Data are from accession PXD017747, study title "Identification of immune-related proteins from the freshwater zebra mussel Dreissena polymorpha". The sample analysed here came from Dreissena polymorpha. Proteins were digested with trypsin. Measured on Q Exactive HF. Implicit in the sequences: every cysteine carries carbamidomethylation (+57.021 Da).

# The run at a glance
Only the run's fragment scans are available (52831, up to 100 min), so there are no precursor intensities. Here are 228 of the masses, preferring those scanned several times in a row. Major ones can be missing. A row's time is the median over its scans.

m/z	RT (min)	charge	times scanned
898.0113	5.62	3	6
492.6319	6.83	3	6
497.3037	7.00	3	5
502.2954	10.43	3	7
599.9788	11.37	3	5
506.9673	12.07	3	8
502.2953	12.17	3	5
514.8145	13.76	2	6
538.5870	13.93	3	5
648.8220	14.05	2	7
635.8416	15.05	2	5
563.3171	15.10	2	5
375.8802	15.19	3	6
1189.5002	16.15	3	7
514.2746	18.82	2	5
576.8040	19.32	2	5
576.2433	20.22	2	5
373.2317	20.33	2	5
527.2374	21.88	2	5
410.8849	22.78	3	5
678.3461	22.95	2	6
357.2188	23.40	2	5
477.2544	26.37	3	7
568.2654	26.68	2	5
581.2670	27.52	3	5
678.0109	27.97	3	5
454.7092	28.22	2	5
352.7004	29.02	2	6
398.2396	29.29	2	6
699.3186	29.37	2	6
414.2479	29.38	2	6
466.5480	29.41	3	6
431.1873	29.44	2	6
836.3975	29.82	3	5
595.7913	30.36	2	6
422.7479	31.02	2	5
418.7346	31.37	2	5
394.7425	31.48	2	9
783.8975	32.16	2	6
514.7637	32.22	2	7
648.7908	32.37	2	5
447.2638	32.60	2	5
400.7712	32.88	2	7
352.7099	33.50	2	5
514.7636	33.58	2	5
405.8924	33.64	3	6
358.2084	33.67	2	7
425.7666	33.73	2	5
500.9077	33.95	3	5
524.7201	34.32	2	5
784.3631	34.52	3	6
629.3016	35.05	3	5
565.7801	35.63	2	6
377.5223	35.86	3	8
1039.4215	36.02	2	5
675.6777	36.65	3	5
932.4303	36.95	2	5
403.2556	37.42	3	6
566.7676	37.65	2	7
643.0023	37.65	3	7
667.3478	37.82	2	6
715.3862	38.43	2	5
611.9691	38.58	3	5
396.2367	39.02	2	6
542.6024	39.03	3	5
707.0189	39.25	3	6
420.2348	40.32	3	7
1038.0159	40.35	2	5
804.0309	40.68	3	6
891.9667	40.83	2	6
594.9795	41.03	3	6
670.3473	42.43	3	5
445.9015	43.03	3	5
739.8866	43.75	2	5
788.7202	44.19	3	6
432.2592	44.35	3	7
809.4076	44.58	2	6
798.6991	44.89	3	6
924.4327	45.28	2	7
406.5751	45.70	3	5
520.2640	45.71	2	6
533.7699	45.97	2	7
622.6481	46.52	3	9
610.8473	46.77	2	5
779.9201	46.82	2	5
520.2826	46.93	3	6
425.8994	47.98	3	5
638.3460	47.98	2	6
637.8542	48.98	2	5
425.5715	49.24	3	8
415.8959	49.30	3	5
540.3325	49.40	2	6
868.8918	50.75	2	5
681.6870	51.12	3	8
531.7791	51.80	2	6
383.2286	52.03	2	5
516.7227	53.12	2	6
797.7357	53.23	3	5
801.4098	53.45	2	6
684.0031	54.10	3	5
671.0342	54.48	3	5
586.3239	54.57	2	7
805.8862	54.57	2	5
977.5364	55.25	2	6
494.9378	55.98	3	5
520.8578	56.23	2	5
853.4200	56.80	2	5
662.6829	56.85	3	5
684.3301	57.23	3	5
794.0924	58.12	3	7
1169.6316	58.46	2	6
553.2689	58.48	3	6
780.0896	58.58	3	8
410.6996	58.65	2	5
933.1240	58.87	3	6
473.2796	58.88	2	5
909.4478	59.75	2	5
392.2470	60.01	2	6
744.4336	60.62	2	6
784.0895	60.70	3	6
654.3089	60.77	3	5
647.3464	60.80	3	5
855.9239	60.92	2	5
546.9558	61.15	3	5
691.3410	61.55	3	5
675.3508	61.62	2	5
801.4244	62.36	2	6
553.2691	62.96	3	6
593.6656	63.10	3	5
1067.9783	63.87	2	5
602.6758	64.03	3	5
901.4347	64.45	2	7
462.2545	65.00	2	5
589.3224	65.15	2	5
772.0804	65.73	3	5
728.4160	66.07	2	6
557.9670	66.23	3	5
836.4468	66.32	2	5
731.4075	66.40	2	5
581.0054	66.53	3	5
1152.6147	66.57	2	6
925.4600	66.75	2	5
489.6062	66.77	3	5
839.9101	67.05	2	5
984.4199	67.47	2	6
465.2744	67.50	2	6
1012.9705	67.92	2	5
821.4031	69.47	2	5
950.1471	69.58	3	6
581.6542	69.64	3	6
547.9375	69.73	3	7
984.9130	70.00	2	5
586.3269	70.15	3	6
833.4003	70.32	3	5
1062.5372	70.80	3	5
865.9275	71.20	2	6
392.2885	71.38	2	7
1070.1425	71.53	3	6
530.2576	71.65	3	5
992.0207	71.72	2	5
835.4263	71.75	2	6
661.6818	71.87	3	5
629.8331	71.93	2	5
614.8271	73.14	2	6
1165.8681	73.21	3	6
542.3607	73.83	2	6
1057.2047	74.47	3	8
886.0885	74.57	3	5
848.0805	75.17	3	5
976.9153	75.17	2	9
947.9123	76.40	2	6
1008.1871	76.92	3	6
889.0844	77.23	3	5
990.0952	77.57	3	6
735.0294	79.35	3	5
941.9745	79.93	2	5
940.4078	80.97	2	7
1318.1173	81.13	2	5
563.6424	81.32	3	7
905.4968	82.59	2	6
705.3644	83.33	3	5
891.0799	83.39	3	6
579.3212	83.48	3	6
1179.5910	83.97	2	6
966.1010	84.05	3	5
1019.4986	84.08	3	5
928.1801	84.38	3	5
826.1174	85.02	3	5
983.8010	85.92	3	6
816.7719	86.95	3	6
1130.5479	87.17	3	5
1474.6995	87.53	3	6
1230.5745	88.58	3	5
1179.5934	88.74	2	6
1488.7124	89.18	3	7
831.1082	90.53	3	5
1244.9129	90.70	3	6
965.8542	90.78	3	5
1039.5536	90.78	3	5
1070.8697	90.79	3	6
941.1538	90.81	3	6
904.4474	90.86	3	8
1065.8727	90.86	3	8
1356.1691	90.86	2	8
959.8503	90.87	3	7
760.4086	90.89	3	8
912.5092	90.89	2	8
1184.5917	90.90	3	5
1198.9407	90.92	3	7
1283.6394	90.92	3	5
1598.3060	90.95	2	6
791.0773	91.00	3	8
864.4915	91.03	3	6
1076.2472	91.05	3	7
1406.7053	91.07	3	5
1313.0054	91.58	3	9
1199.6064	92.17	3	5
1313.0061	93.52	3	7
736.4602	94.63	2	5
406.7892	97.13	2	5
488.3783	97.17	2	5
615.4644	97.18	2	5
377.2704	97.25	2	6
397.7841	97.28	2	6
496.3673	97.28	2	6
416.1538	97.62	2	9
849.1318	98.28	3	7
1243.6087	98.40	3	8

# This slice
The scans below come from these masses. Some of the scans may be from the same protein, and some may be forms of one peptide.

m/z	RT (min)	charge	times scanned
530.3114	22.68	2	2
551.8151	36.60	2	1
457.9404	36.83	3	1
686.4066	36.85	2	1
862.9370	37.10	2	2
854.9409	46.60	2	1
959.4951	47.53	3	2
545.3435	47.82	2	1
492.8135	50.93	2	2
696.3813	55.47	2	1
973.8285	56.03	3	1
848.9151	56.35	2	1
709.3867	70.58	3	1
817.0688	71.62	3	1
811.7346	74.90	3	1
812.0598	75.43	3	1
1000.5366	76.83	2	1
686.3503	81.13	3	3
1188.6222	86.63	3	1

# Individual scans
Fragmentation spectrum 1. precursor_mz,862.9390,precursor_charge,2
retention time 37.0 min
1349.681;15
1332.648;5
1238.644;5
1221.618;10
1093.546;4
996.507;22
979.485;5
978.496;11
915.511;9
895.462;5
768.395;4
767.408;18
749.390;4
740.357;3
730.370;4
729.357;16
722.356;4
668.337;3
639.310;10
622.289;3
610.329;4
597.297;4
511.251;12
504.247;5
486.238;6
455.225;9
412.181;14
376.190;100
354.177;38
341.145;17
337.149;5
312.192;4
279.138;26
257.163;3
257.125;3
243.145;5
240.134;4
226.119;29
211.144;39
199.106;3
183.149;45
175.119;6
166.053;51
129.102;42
Peak identities: 166.053 y1 +M(+15.99), 279.138 y2 +I, 376.190 y3 +P, 504.247 y4 +Q, 729.357 y6 +PQ, 257.163 b3 +GAK, 597.297 b6 +PQD, 668.337 b7 +A, 767.408 b8 +V, 895.462 b9 +Q, 996.507 b10 +T, 1221.618 b12 +PQ, 1349.681 b13 +Q, 312.192 y3-CH4SO, 486.238 y4-H2O, 240.134 b3-NH3, 749.390 b8-H2O, 978.496 b10-H2O, 979.485 b10-NH3, 1332.648 b13-NH3, 183.149 internal-PI-CO, 199.106 internal-TP, 211.144 internal-PI, 226.119 internal-PQ, 257.125 internal-QQ, 341.145 internal-PQD, 354.177 internal-PQQ, 412.181 internal-PQDA, 455.225 internal-QTPQ, 511.251 internal-PQDAV, 639.310 internal-PQDAVQ
Match: GAKPQDAVQTPQQPIM(+15.99) 0.99
Source protein: 40S ribosomal protein S3 (DPMN_117223, A0A9D4KPG3)

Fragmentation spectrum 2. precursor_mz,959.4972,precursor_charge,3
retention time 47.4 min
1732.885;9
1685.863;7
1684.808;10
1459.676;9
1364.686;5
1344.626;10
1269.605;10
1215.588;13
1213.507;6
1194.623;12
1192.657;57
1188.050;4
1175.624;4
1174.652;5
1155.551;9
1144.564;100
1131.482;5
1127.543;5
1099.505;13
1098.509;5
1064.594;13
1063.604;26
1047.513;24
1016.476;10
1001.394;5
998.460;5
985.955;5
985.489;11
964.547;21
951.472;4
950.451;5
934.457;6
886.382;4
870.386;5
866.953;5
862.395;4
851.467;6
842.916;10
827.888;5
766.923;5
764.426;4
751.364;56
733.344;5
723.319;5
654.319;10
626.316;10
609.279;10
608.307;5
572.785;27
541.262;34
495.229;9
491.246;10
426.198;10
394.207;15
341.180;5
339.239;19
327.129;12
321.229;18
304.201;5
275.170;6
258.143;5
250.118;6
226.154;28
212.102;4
Peak identities: 275.170 y2 +QK, 491.246 y4 +SE, 654.319 y5 +Y, 751.364 y6 +P, 950.451 y8 +AQ, 1047.513 y9 +P, 1144.564 y10 +P, 572.785 y10++, 1215.588 y11 +A, 608.307 y11++, 1344.626 y12 +E, 1459.676 y13 +D, 1684.808 y15 +PK, 842.916 y15++, 1269.605 y23++, 226.154 b2 +KP, 339.239 b3 +L, 764.426 b7, 851.467 b8 +S, 964.547 b9 +I, 1063.604 b10 +V, 1192.657 b11 +E, 766.923 b14++ +PKD, 1732.885 b16 +EA, 866.953 b16++, 258.143 y2-NH3, 733.344 y6-H2O, 862.395 y7-NH3, 1127.543 y10-NH3, 321.229 b3-H2O, 1174.652 b11-H2O, 1175.624 b11-NH3, 327.129 internal-PDN, 341.180 internal-PKD, 394.207 internal-PPAQ, 426.198 internal-PDNV, 541.262 internal-PKDEA, 626.316 internal-PDNVSI
Match: KPLPDNVSIVEPKDEAPPAQPYSEQK 0.99
Source protein: 40S ribosomal protein S3 (DPMN_117223, A0A9D4KPG3)

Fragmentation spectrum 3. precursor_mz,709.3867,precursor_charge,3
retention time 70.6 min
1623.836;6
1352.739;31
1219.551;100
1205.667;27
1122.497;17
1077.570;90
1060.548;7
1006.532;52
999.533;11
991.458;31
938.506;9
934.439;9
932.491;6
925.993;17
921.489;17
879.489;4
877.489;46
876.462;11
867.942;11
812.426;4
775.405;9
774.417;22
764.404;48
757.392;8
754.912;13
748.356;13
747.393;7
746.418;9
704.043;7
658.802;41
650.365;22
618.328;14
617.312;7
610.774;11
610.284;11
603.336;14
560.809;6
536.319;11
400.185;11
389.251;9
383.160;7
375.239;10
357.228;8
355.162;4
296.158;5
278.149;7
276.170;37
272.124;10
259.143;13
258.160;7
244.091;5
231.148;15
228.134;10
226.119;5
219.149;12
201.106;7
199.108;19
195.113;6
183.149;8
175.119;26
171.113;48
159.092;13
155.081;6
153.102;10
Peak identities: 175.119 y1 +R, 389.251 y3 +LT, 536.319 y4 +F, 650.365 y5 +N, 764.404 y6 +N, 877.489 y7 +L, 1006.532 y8 +E, 1077.570 y9 +A, 1205.667 y10 +K, 603.336 y10++, 1352.739 y11 +F, 754.912 y13++ +GV, 1623.836 y14 +D, 812.426 y14++, 876.462 y15++ +Q, 999.533 y17++ +FV, 276.170 b2 +KF, 375.239 b3 +V, 618.328 b5 +QD, 774.417 b7 +GV, 921.489 b8 +F, 560.809 b10++ +KA, 925.993 b16++, 1060.548 y9-NH3, 867.942 y15-NH3++, 258.160 b2-H2O, 259.143 b2-NH3, 357.228 b3-H2O, 757.392 b7-NH3, 746.418 a7, 228.134 internal-VQ, 244.091 internal-QD, 272.124 internal-DGV, 400.185 internal-VQDG
Match: KFVQDGVFKAELNNFLTR 0.99
Source protein: 40S ribosomal protein S3 (DPMN_117223, A0A9D4KPG3)
Probably mixed in: TPPMGWMQWQR/2 at m/z 709.33, with 199.108 b2, 617.312 y4, 748.356 y5, 934.439 y6, 991.458 y7, 1122.497 y8, 1219.551 y9

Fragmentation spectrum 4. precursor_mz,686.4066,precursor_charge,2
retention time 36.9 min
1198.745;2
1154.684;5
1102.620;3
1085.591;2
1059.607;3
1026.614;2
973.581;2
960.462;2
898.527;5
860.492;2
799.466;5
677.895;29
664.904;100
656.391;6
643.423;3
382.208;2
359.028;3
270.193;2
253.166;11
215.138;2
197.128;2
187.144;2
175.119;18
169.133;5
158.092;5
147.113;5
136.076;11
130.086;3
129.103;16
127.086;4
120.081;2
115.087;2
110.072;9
Peak identities: 175.119 y1 +R, 860.492 y7, 973.581 y8 +L, 1102.620 y9 +E, 270.193 b2 +IR, 799.466 b7, 898.527 b8 +V, 158.092 y1-NH3, 1085.591 y9-NH3, 253.166 b2-NH3, 382.208 b3-NH3, 677.895 prec-NH3++
Match: IRELTSVVQK(+43.01)R 0.90
Source protein: 40S ribosomal protein S3 (DPMN_117223, A0A9D4KPG3)

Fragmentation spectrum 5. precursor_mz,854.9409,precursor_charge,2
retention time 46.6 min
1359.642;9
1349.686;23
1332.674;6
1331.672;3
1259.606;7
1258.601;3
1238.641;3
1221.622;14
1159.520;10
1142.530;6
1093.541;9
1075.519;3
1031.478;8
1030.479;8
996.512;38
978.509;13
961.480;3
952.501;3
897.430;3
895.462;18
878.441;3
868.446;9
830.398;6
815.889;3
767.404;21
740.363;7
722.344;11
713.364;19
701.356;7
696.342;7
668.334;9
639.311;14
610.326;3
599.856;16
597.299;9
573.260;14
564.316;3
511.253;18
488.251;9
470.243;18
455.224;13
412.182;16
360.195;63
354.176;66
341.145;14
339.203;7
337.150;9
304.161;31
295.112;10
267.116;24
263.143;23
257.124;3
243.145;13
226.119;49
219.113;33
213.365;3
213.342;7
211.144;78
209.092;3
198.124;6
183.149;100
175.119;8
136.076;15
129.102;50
Against scan 1, the neutral mass is about 16.00 Da lighter. Recurring here: scan 1's b6, b7, b8, b9, b10, b12 and b13. Shifted by that mass: scan 1's y2 to 263.143, y3 to 360.195, y4 to 488.251, y6 to 713.364.
Peak identities: 263.143 y2 +IM, 360.195 y3 +P, 488.251 y4 +Q, 713.364 y6 +PQ, 597.299 b6, 668.334 b7 +A, 767.404 b8 +V, 895.462 b9 +Q, 996.512 b10 +T, 1221.622 b12 +PQ, 1349.686 b13 +Q, 470.243 y4-H2O, 696.342 y6-NH3, 878.441 b9-NH3, 978.509 b10-H2O, 1331.672 b13-H2O, 339.203 internal-QPI, 341.145 internal-PQD, 354.176 internal-PQQ, 412.182 internal-PQDA, 455.224 internal-QTPQ, 511.253 internal-PQDAV, 564.316 internal-PQQPI, 639.311 internal-PQDAVQ
Match: GAKPQDAVQTPQQPIM 0.99
Source protein: 40S ribosomal protein S3 (DPMN_117223, A0A9D4KPG3)

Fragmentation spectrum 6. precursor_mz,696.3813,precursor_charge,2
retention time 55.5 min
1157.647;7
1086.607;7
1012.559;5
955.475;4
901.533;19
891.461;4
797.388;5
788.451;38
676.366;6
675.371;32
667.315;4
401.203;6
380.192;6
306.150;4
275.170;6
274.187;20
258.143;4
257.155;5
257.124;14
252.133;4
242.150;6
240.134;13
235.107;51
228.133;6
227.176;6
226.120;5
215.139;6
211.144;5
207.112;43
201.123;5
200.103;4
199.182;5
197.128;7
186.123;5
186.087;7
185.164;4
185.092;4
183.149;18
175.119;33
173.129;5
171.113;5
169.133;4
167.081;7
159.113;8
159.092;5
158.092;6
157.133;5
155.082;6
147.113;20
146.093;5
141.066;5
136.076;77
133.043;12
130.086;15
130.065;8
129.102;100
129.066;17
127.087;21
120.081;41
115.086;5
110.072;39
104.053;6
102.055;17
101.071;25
Peak identities: 147.113 y1 +K, 275.170 y2 +Q, 675.371 y6, 788.451 y7 +L, 901.533 y8 +I, 1086.607 y10 +GQ, 1157.647 y11 +A, 235.107 b2 +YA, 129.102 y1-H2O, 130.086 y1-NH3, 258.143 y2-NH3, 1012.559 y9-NH3, 207.112 a2, 200.103 internal-AAG, 257.124 internal-AGQ, 401.203 internal-LGTE, 101.071 Imm-Q, 102.055 Imm-E, 136.076 Imm-Y
Match: YAAGQILGTELQK 0.99
Source protein: Iron hydrogenase small subunit domain-containing protein (DPMN_125396, A0A9D4GXF5)

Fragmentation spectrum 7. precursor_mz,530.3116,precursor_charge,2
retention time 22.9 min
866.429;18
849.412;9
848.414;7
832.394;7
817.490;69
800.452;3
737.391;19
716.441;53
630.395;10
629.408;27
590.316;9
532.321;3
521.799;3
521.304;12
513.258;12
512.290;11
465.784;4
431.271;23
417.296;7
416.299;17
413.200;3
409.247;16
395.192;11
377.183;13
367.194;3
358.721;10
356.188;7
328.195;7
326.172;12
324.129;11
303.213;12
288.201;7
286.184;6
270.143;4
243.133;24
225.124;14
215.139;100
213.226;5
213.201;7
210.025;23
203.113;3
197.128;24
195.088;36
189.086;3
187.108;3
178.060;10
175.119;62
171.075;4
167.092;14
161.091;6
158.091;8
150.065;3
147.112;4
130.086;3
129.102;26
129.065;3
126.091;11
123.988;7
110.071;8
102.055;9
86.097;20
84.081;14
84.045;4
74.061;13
Peak identities: 175.119 y1 +R, 303.213 y2 +K, 431.271 y3 +Q, 629.408 y5 +VV, 716.441 y6 +S, 358.721 y6++, 817.490 y7 +T, 409.247 y7++, 465.784 y8++ +L, 243.133 b2 +EL, 158.091 y1-NH3, 286.184 y2-NH3, 225.124 b2-H2O, 326.172 b3-H2O, 413.200 b4-H2O, 102.055 a1, 215.139 a2, 521.304 prec-H2O++, 521.799 prec-NH3++, 161.091 internal-TS-CO, 171.075 internal-TS-H2O, 187.108 internal-SV, 189.086 internal-TS, 74.061 Imm-T, 84.045 Imm-E-H2O, 84.081 Imm-K-NH3, 86.097 Imm-L/I
Match: ELTSVVQKR 0.99
Source protein: 40S ribosomal protein S3 (DPMN_117223, A0A9D4KPG3)

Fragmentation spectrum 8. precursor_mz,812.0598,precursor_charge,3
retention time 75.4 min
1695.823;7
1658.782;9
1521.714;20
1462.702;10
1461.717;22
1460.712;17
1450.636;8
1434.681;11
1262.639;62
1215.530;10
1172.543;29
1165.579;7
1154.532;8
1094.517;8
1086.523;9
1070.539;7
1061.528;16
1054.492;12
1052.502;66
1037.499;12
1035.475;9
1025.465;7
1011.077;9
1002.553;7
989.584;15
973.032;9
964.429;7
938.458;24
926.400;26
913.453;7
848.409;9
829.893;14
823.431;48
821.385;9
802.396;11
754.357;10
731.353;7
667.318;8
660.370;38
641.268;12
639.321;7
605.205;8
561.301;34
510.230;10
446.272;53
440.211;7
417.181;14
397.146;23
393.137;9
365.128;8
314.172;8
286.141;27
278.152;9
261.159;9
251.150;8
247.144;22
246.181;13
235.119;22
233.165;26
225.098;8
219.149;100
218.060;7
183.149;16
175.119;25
Peak identities: 175.119 y1 +R, 446.272 y4 +TAV, 561.301 y5 +D, 660.370 y6 +V, 823.431 y7 +Y, 938.458 y8 +D, 1052.502 y9 +N, 1165.579 y10 +I, 1262.639 y11 +P, 1434.681 y13 +GN(+0.98), 1521.714 y14 +S, 1658.782 y15 +H, 829.893 y15++, 1094.517 y20++, 247.144 b2 +FV, 913.453 b8, 1172.543 b11 +SGN(+0.98), 1035.475 y9-NH3, 821.385 y15-NH3++, 1154.532 b11-H2O, 219.149 a2, 225.098 internal-HS, 251.150 internal-IH, 286.141 internal-DGL, 397.146 internal-HSGN(+0.98), 417.181 internal-DGLM, 440.211 internal-N(+0.98)PIN
Match: FVDGLMIHSGN(+0.98)PINDYVDTAVR 0.98
Source protein: 40S ribosomal protein S3 (DPMN_117223, A0A9D4KPG3)

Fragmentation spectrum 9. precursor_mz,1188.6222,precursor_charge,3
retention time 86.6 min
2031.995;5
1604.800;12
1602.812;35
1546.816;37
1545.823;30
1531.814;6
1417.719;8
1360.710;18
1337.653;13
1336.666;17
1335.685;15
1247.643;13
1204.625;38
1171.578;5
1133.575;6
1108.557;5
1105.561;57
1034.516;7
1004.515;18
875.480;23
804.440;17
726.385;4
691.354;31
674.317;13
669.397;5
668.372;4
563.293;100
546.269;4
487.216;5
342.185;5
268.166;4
Peak identities: no assignments
Match: unknown

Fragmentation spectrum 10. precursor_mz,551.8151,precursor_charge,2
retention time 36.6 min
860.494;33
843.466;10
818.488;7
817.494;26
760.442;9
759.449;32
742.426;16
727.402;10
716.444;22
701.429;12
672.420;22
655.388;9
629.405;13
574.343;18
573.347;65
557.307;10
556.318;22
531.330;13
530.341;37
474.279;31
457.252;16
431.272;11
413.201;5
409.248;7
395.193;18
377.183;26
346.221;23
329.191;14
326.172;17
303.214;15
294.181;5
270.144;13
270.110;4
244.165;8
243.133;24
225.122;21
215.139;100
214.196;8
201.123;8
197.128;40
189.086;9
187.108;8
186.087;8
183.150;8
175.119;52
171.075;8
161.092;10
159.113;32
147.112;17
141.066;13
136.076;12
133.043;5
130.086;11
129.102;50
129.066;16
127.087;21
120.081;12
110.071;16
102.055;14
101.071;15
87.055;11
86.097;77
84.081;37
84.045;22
Relative to scan 7, this peptide measures about 43.01 Da heavier. The peaks in common include scan 7's b2 and y1. Shifted by that mass: scan 7's y2 to 346.221, y3 to 474.279, y5 to 672.420, y6 to 759.449, y7 to 860.494.
Peak identities: 175.119 y1 +R, 346.221 y2 +K(+43.01), 474.279 y3 +Q, 573.347 y4 +V, 672.420 y5 +V, 759.449 y6 +S, 860.494 y7 +T, 243.133 b2 +EL, 329.191 y2-NH3, 457.252 y3-NH3, 556.318 y4-NH3, 655.388 y5-NH3, 742.426 y6-NH3, 843.466 y7-NH3, 225.122 b2-H2O, 326.172 b3-H2O, 413.201 b4-H2O, 102.055 a1, 215.139 a2, 159.113 internal-SV-CO, 161.092 internal-TS-CO, 171.075 internal-TS-H2O, 187.108 internal-SV, 189.086 internal-TS, 84.045 Imm-E-H2O, 86.097 Imm-L/I, 101.071 Imm-Q
Match: ELTSVVQK(+43.01)R 0.90
Source protein: 40S ribosomal protein S3 (DPMN_117223, A0A9D4KPG3)

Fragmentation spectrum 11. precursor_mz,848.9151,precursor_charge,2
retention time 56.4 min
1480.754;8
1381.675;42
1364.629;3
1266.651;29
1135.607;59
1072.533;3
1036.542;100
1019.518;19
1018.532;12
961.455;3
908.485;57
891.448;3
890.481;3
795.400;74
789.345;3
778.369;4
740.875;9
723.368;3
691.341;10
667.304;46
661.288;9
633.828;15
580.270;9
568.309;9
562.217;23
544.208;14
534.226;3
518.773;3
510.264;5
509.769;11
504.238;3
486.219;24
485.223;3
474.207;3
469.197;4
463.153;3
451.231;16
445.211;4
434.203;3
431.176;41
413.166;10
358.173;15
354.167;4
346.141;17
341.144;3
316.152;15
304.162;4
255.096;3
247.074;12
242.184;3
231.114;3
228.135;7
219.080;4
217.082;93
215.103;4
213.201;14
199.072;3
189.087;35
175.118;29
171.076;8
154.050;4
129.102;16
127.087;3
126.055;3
Peak identities: 175.118 y1 +R, 304.162 y2 +E, 451.231 y3 +F, 580.270 y4 +E, 667.304 y5 +S, 795.400 y6 +K, 908.485 y7 +I, 1036.542 y8 +Q, 518.773 y8++, 1135.607 y9 +V, 568.309 y9++, 1266.651 y10 +M, 633.828 y10++, 1381.675 y11 +D, 691.341 y11++, 1480.754 y12 +V, 740.875 y12++, 217.082 b2 +SE, 316.152 b3 +V, 431.176 b4 +D, 562.217 b5 +M, 661.288 b6 +V, 789.345 b7 +Q, 434.203 y3-NH3, 778.369 y6-NH3, 890.481 y7-H2O, 891.448 y7-NH3, 1018.532 y8-H2O, 1019.518 y8-NH3, 509.769 y8-H2O++, 510.264 y8-NH3++, 199.072 b2-H2O, 413.166 b4-H2O, 544.208 b5-H2O, 189.087 a2, 534.226 a5, 215.103 internal-VD, 219.080 internal-DM-CO, 228.135 internal-VQ, 231.114 internal-MV, 242.184 internal-IK, 247.074 internal-DM, 346.141 internal-VDM, 445.211 internal-VDMV
Match: SEVDMVQIKSEFER 0.75; anything else 0.25

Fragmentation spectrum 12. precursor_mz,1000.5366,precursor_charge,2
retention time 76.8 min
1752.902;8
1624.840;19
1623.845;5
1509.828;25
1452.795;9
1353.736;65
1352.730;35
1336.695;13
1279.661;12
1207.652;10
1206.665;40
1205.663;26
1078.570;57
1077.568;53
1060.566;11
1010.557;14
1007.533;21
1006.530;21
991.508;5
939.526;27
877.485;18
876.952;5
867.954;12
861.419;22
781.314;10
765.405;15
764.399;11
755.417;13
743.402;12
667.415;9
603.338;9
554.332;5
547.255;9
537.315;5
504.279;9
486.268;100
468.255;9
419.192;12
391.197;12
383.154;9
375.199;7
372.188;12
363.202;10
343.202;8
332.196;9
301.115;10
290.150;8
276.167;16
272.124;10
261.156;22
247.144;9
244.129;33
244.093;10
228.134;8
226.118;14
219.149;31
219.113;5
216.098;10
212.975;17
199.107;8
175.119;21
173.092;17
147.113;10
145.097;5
Peak identities: 175.119 y1 +R, 276.167 y2 +T, 764.399 y6, 877.485 y7 +L, 1006.530 y8 +E, 1077.568 y9 +A, 1205.663 y10 +K, 603.338 y10++, 1352.730 y11 +F, 1623.845 y14 +DGV, 247.144 b2 +FV, 375.199 b3 +Q, 547.255 b5 +DG, 867.954 y15-NH3++, 219.149 a2, 272.124 internal-DGV, 301.115 internal-QDG, 419.192 internal-DGVF, 765.405 y6 isotope, 1007.533 y8 isotope, 1078.570 y9 isotope, 1206.665 y10 isotope, 1353.736 y11 isotope, 1624.840 y14 isotope
Match: FVQDGVFKAELNNFLTR picked at isotope +2 0.90
Source protein: 40S ribosomal protein S3 (DPMN_117223, A0A9D4KPG3)

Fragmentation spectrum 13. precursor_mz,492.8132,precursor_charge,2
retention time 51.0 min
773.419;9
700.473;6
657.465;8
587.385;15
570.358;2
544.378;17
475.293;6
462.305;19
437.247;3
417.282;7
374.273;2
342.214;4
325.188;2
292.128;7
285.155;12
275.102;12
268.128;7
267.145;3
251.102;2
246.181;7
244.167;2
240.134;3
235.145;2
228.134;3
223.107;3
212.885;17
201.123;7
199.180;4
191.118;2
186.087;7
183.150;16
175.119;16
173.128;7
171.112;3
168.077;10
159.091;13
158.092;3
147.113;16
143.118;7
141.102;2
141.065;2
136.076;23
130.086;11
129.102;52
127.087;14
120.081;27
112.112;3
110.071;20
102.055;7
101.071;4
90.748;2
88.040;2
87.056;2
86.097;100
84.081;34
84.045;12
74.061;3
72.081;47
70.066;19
Peak identities: 147.113 y1 +K, 246.181 y2 +V, 417.282 y3 +K(+43.01), 587.385 y5 +GI, 700.473 y6 +L, 186.087 b2 +QG, 285.155 b3 +V, 129.102 y1-H2O, 130.086 y1-NH3, 570.358 y5-NH3, 168.077 b2-H2O, 267.145 b3-H2O, 268.128 b3-NH3, 437.247 b5-H2O, 101.071 a1, 158.092 a2, 342.214 internal-GIK(+43.01), 72.081 Imm-V, 84.045 Imm-Q-NH3, 84.081 Imm-K-NH3, 86.097 Imm-L/I
Match: QGVLGIK(+43.01)VK 0.90
Source protein: 40S ribosomal protein S3 (DPMN_117223, A0A9D4KPG3)

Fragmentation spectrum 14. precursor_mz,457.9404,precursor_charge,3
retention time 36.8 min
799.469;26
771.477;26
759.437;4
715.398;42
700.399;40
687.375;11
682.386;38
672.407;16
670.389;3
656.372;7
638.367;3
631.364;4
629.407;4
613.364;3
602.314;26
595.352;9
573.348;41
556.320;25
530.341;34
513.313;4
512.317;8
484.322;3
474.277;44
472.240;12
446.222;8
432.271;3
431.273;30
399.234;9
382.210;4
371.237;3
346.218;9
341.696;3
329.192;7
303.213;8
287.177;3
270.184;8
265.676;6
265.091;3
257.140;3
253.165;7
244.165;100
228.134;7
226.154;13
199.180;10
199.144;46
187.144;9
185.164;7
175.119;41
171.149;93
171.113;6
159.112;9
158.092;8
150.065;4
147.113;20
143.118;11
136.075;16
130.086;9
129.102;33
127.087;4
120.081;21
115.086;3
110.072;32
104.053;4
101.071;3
Compared with scan 10, this peptide measures about 269.18 Da heavier. Recurring here: scan 10's y1, y2, y3, y4, y5 and y6. Shifted by that mass: that scan's b2 to 512.317 (b4 here).
Peak identities: 175.119 y1 +R, 346.218 y2 +K(+43.01), 474.277 y3 +Q, 573.348 y4 +V, 287.177 y4++, 672.407 y5 +V, 759.437 y6 +S, 399.234 b3 +IRE, 512.317 b4 +L, 613.364 b5 +T, 700.399 b6 +S, 799.469 b7 +V, 158.092 y1-NH3, 329.192 y2-NH3, 556.320 y4-NH3, 253.165 b2-NH3, 127.087 b2-NH3++, 382.210 b3-NH3, 595.352 b5-H2O, 682.386 b6-H2O, 341.696 b6-H2O++, 371.237 a3, 484.322 a4, 101.071 Imm-Q
Match: IRELTSVVQK(+43.01)R 0.90
Source protein: 40S ribosomal protein S3 (DPMN_117223, A0A9D4KPG3)

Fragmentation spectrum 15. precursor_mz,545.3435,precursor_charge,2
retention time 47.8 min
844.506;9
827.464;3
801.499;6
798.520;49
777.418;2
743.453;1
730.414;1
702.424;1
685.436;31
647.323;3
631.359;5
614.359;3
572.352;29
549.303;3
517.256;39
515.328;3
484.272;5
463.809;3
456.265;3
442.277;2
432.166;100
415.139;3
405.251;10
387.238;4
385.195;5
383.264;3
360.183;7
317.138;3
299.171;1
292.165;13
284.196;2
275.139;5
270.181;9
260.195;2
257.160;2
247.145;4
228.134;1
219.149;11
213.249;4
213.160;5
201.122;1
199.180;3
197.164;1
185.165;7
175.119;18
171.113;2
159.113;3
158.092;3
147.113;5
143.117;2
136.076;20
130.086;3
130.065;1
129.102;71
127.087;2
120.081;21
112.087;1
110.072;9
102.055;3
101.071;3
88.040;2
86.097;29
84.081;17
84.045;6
Peak identities: 175.119 y1 +R, 515.328 y5, 572.352 y6 +G, 685.436 y7 +I, 798.520 y8 +L, 463.809 y9++ +K, 292.165 b2 +YK, 405.251 b3 +L, 158.092 y1-NH3, 257.160 y2-NH3, 275.139 b2-NH3, 387.238 b3-H2O, 228.134 internal-IGG, 284.196 internal-LIG, 299.171 internal-GGLA, 84.081 Imm-K-NH3, 86.097 Imm-L/I, 112.087 Imm-R-NH3, 136.076 Imm-Y
Match: YKLIGGLAVR 0.99
Source protein: 40S ribosomal protein S3 (DPMN_117223, A0A9D4KPG3)

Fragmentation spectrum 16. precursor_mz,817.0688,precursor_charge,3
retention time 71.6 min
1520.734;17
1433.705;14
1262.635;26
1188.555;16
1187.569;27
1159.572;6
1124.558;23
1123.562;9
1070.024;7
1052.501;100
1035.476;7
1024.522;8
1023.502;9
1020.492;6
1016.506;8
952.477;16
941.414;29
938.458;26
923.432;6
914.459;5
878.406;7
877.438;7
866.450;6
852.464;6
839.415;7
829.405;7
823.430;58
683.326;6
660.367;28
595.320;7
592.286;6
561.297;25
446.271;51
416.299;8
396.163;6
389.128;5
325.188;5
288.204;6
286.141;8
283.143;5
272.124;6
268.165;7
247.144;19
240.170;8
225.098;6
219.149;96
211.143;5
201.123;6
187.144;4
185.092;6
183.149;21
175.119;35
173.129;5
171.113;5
Against scan 8, this peptide measures about 15.03 Da heavier. Recurring here: that scan's y1, y4, y5, y6, y7, y8, y9 and y11.
Peak identities: 175.119 y1 +R, 446.271 y4 +TAV, 561.297 y5 +D, 660.367 y6 +V, 823.430 y7 +Y, 938.458 y8 +D, 1052.501 y9 +N, 1262.635 y11 +PI, 1433.705 y13 +GN, 1520.734 y14 +S, 829.405 y15++ +H, 247.144 b2 +FV, 1035.476 y9-NH3, 877.438 y16-NH3++, 219.149 a2, 171.113 internal-GL, 183.149 internal-PI-CO, 211.143 internal-PI, 225.098 internal-HS, 272.124 internal-VDG, 286.141 internal-DGL, 325.188 internal-NPI, 396.163 internal-HSGN
Match: FVDGLM(+15.99)IHSGNPINDYVDTAVR 0.99
Source protein: 40S ribosomal protein S3 (DPMN_117223, A0A9D4KPG3)

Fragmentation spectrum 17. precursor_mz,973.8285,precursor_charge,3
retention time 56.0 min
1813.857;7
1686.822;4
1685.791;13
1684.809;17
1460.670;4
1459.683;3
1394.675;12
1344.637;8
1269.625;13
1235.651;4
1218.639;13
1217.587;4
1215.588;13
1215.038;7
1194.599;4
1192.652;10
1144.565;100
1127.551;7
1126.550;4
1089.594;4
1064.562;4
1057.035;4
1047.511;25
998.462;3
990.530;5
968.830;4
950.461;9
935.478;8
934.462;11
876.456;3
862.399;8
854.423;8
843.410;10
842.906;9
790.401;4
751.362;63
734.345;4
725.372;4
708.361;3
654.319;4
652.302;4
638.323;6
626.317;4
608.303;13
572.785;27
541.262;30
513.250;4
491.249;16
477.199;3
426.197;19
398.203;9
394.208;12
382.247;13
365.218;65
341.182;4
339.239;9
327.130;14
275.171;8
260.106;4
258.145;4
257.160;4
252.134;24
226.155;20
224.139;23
Peak identities: 275.171 y2 +QK, 491.249 y4 +SE, 654.319 y5 +Y, 751.362 y6 +P, 950.461 y8 +AQ, 1047.511 y9 +P, 1144.565 y10 +P, 572.785 y10++, 1215.588 y11 +A, 608.303 y11++, 1344.637 y12 +E, 1459.683 y13 +D, 1684.809 y15 +PK, 842.906 y15++, 1813.857 y16 +E, 1057.035 y19++ +SIV, 1269.625 y23++, 382.247 b3 +(+43.01)-KPL, 708.361 b6 +PDN, 1235.651 b11, 257.160 y2-H2O, 258.145 y2-NH3, 734.345 y6-NH3, 862.399 y7-NH3, 1126.550 y10-H2O, 1127.551 y10-NH3, 252.134 b2-NH3, 365.218 b3-NH3, 790.401 b7-NH3, 876.456 b8-H2O, 990.530 b9-NH3, 1089.594 b10-NH3, 1218.639 b11-NH3, 226.155 internal-PK, 327.130 internal-PDN, 341.182 internal-PKD, 394.208 internal-PPAQ, 426.197 internal-PDNV, 477.199 internal-PYSE, 541.262 internal-PKDEA, 626.317 internal-PDNVSI, 843.410 y15++ isotope
Match: (+43.01)-KPLPDNVSIVEPKDEAPPAQPYSEQK 0.45; K(+43.01)PLPDNVSIVEPKDEAPPAQPYSEQK 0.45
Source protein: 40S ribosomal protein S3 (DPMN_117223, A0A9D4KPG3)

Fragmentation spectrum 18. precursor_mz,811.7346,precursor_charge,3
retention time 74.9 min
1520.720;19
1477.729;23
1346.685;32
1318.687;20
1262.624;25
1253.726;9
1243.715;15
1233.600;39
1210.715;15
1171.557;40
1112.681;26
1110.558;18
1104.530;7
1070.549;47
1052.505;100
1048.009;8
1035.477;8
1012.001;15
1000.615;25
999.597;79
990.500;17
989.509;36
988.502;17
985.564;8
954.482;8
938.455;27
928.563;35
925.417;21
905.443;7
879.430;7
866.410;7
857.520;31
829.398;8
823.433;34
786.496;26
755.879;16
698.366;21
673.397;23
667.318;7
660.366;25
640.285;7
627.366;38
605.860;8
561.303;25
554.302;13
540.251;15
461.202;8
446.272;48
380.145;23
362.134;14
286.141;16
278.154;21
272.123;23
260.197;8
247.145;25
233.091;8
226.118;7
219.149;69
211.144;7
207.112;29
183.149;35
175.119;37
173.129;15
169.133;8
Compared with scan 8, this peptide measures about 0.98 Da lighter. Shared peaks include that scan's y1, y4, y5, y6, y7, y8, y9 and y11. Shifted by that mass, divided by the ion's charge: scan 8's b11 to 1171.557, y14 to 1520.720, y15++ to 829.398.
Peak identities: 175.119 y1 +R, 446.272 y4 +TAV, 561.303 y5 +D, 660.366 y6 +V, 823.433 y7 +Y, 938.455 y8 +D, 1052.505 y9 +N, 1262.624 y11 +PI, 1520.720 y14 +SGN, 829.398 y15++ +H, 247.145 b2 +FV, 1171.557 b11, 1035.477 y9-NH3, 1477.729 b14-H2O, 219.149 a2, 272.123 internal-VDG, 286.141 internal-DGL
Match: FVDGLMIHSGNPINDYVDTAVR 0.99
Source protein: 40S ribosomal protein S3 (DPMN_117223, A0A9D4KPG3)
Probably mixed in: YSEMIAAALGALKER/2 at m/z 811.93, with 380.145 b3, 673.397 y6, 857.520 y8, 928.563 y9, 999.597 y10, 1112.681 y11, 1243.715 y12

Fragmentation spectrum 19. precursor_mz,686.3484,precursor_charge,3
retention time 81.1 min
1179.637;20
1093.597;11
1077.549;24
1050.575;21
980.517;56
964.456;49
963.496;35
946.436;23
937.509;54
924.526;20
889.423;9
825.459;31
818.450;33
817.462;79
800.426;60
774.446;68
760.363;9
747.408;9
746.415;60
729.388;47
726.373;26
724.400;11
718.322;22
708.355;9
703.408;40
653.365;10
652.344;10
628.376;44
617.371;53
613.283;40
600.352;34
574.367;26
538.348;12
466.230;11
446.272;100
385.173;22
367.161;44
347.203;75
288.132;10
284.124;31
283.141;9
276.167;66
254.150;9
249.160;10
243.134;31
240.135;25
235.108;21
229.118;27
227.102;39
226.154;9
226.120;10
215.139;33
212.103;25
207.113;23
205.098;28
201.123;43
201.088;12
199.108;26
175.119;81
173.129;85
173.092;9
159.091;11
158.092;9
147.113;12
Peak identities: 175.119 y1 +R, 276.167 y2 +T, 347.203 y3 +A, 446.272 y4 +V, 617.371 y5 +K(+43.01), 746.415 y6 +E, 817.462 y7 +A, 980.517 y8 +Y, 1093.597 y9 +L, 205.098 b2 +FG, 158.092 y1-NH3, 600.352 y5-NH3, 729.388 y6-NH3, 800.426 y7-NH3, 963.496 y8-NH3, 718.322 b7-H2O, 946.436 b9-H2O, 173.092 internal-AT, 173.129 internal-TV-CO, 199.108 internal-PE-CO, 201.088 internal-AE, 201.123 internal-TV, 207.113 internal-YA-CO, 215.139 internal-EL-CO, 227.102 internal-PE, 229.118 internal-VE, 235.108 internal-YA, 243.134 internal-EL, 284.124 internal-PEG, 385.173 internal-PEGT, 613.283 internal-PEGTVE
Match: FGFPEGTVELYAEK(+43.01)VATR 0.90
Source protein: 40S ribosomal protein S3 (DPMN_117223, A0A9D4KPG3)

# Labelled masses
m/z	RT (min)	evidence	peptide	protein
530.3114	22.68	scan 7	ELTSVVQKR	40S ribosomal protein S3 (A0A9D4KPG3)
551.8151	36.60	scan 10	ELTSVVQK(+43.01)R	40S ribosomal protein S3 (A0A9D4KPG3)
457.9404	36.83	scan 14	IRELTSVVQK(+43.01)R	40S ribosomal protein S3 (A0A9D4KPG3)
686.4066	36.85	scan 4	IRELTSVVQK(+43.01)R	40S ribosomal protein S3 (A0A9D4KPG3)
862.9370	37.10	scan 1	GAKPQDAVQTPQQPIM(+15.99)	40S ribosomal protein S3 (A0A9D4KPG3)
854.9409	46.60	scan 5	GAKPQDAVQTPQQPIM	40S ribosomal protein S3 (A0A9D4KPG3)
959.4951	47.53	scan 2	KPLPDNVSIVEPKDEAPPAQPYSEQK	40S ribosomal protein S3 (A0A9D4KPG3)
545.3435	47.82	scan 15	YKLIGGLAVR	40S ribosomal protein S3 (A0A9D4KPG3)
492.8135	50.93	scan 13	QGVLGIK(+43.01)VK	40S ribosomal protein S3 (A0A9D4KPG3)
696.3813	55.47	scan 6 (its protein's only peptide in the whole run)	YAAGQILGTELQK	Iron hydrogenase small subunit domain-containing protein (A0A9D4GXF5) (rests on one peptide)
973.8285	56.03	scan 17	(+43.01)-KPLPDNVSIVEPKDEAPPAQPYSEQK (site uncertain)	40S ribosomal protein S3 (A0A9D4KPG3)
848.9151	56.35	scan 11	SEVDMVQIKSEFER (uncertain)	-
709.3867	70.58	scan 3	KFVQDGVFKAELNNFLTR	40S ribosomal protein S3 (A0A9D4KPG3)
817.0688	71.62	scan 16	FVDGLM(+15.99)IHSGNPINDYVDTAVR	40S ribosomal protein S3 (A0A9D4KPG3)
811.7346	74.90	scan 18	FVDGLMIHSGNPINDYVDTAVR	40S ribosomal protein S3 (A0A9D4KPG3)
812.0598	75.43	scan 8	FVDGLMIHSGN(+0.98)PINDYVDTAVR	40S ribosomal protein S3 (A0A9D4KPG3)
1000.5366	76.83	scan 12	FVQDGVFKAELNNFLTR picked at isotope +2	40S ribosomal protein S3 (A0A9D4KPG3)
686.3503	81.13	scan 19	FGFPEGTVELYAEK(+43.01)VATR	40S ribosomal protein S3 (A0A9D4KPG3)
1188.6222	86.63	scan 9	unknown	-

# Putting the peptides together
- Scans 1, 2, 3, 4, 5, 7, 8, 10, 12, 13, 14, 15, 16, 17, 18 and 19: 10 peptides of 40S ribosomal protein S3 (DPMN_117223, A0A9D4KPG3). These scans cover residues 10-27, 66-94, 107-116, 152-173, 179-187 and 202-243 of its 243 residues.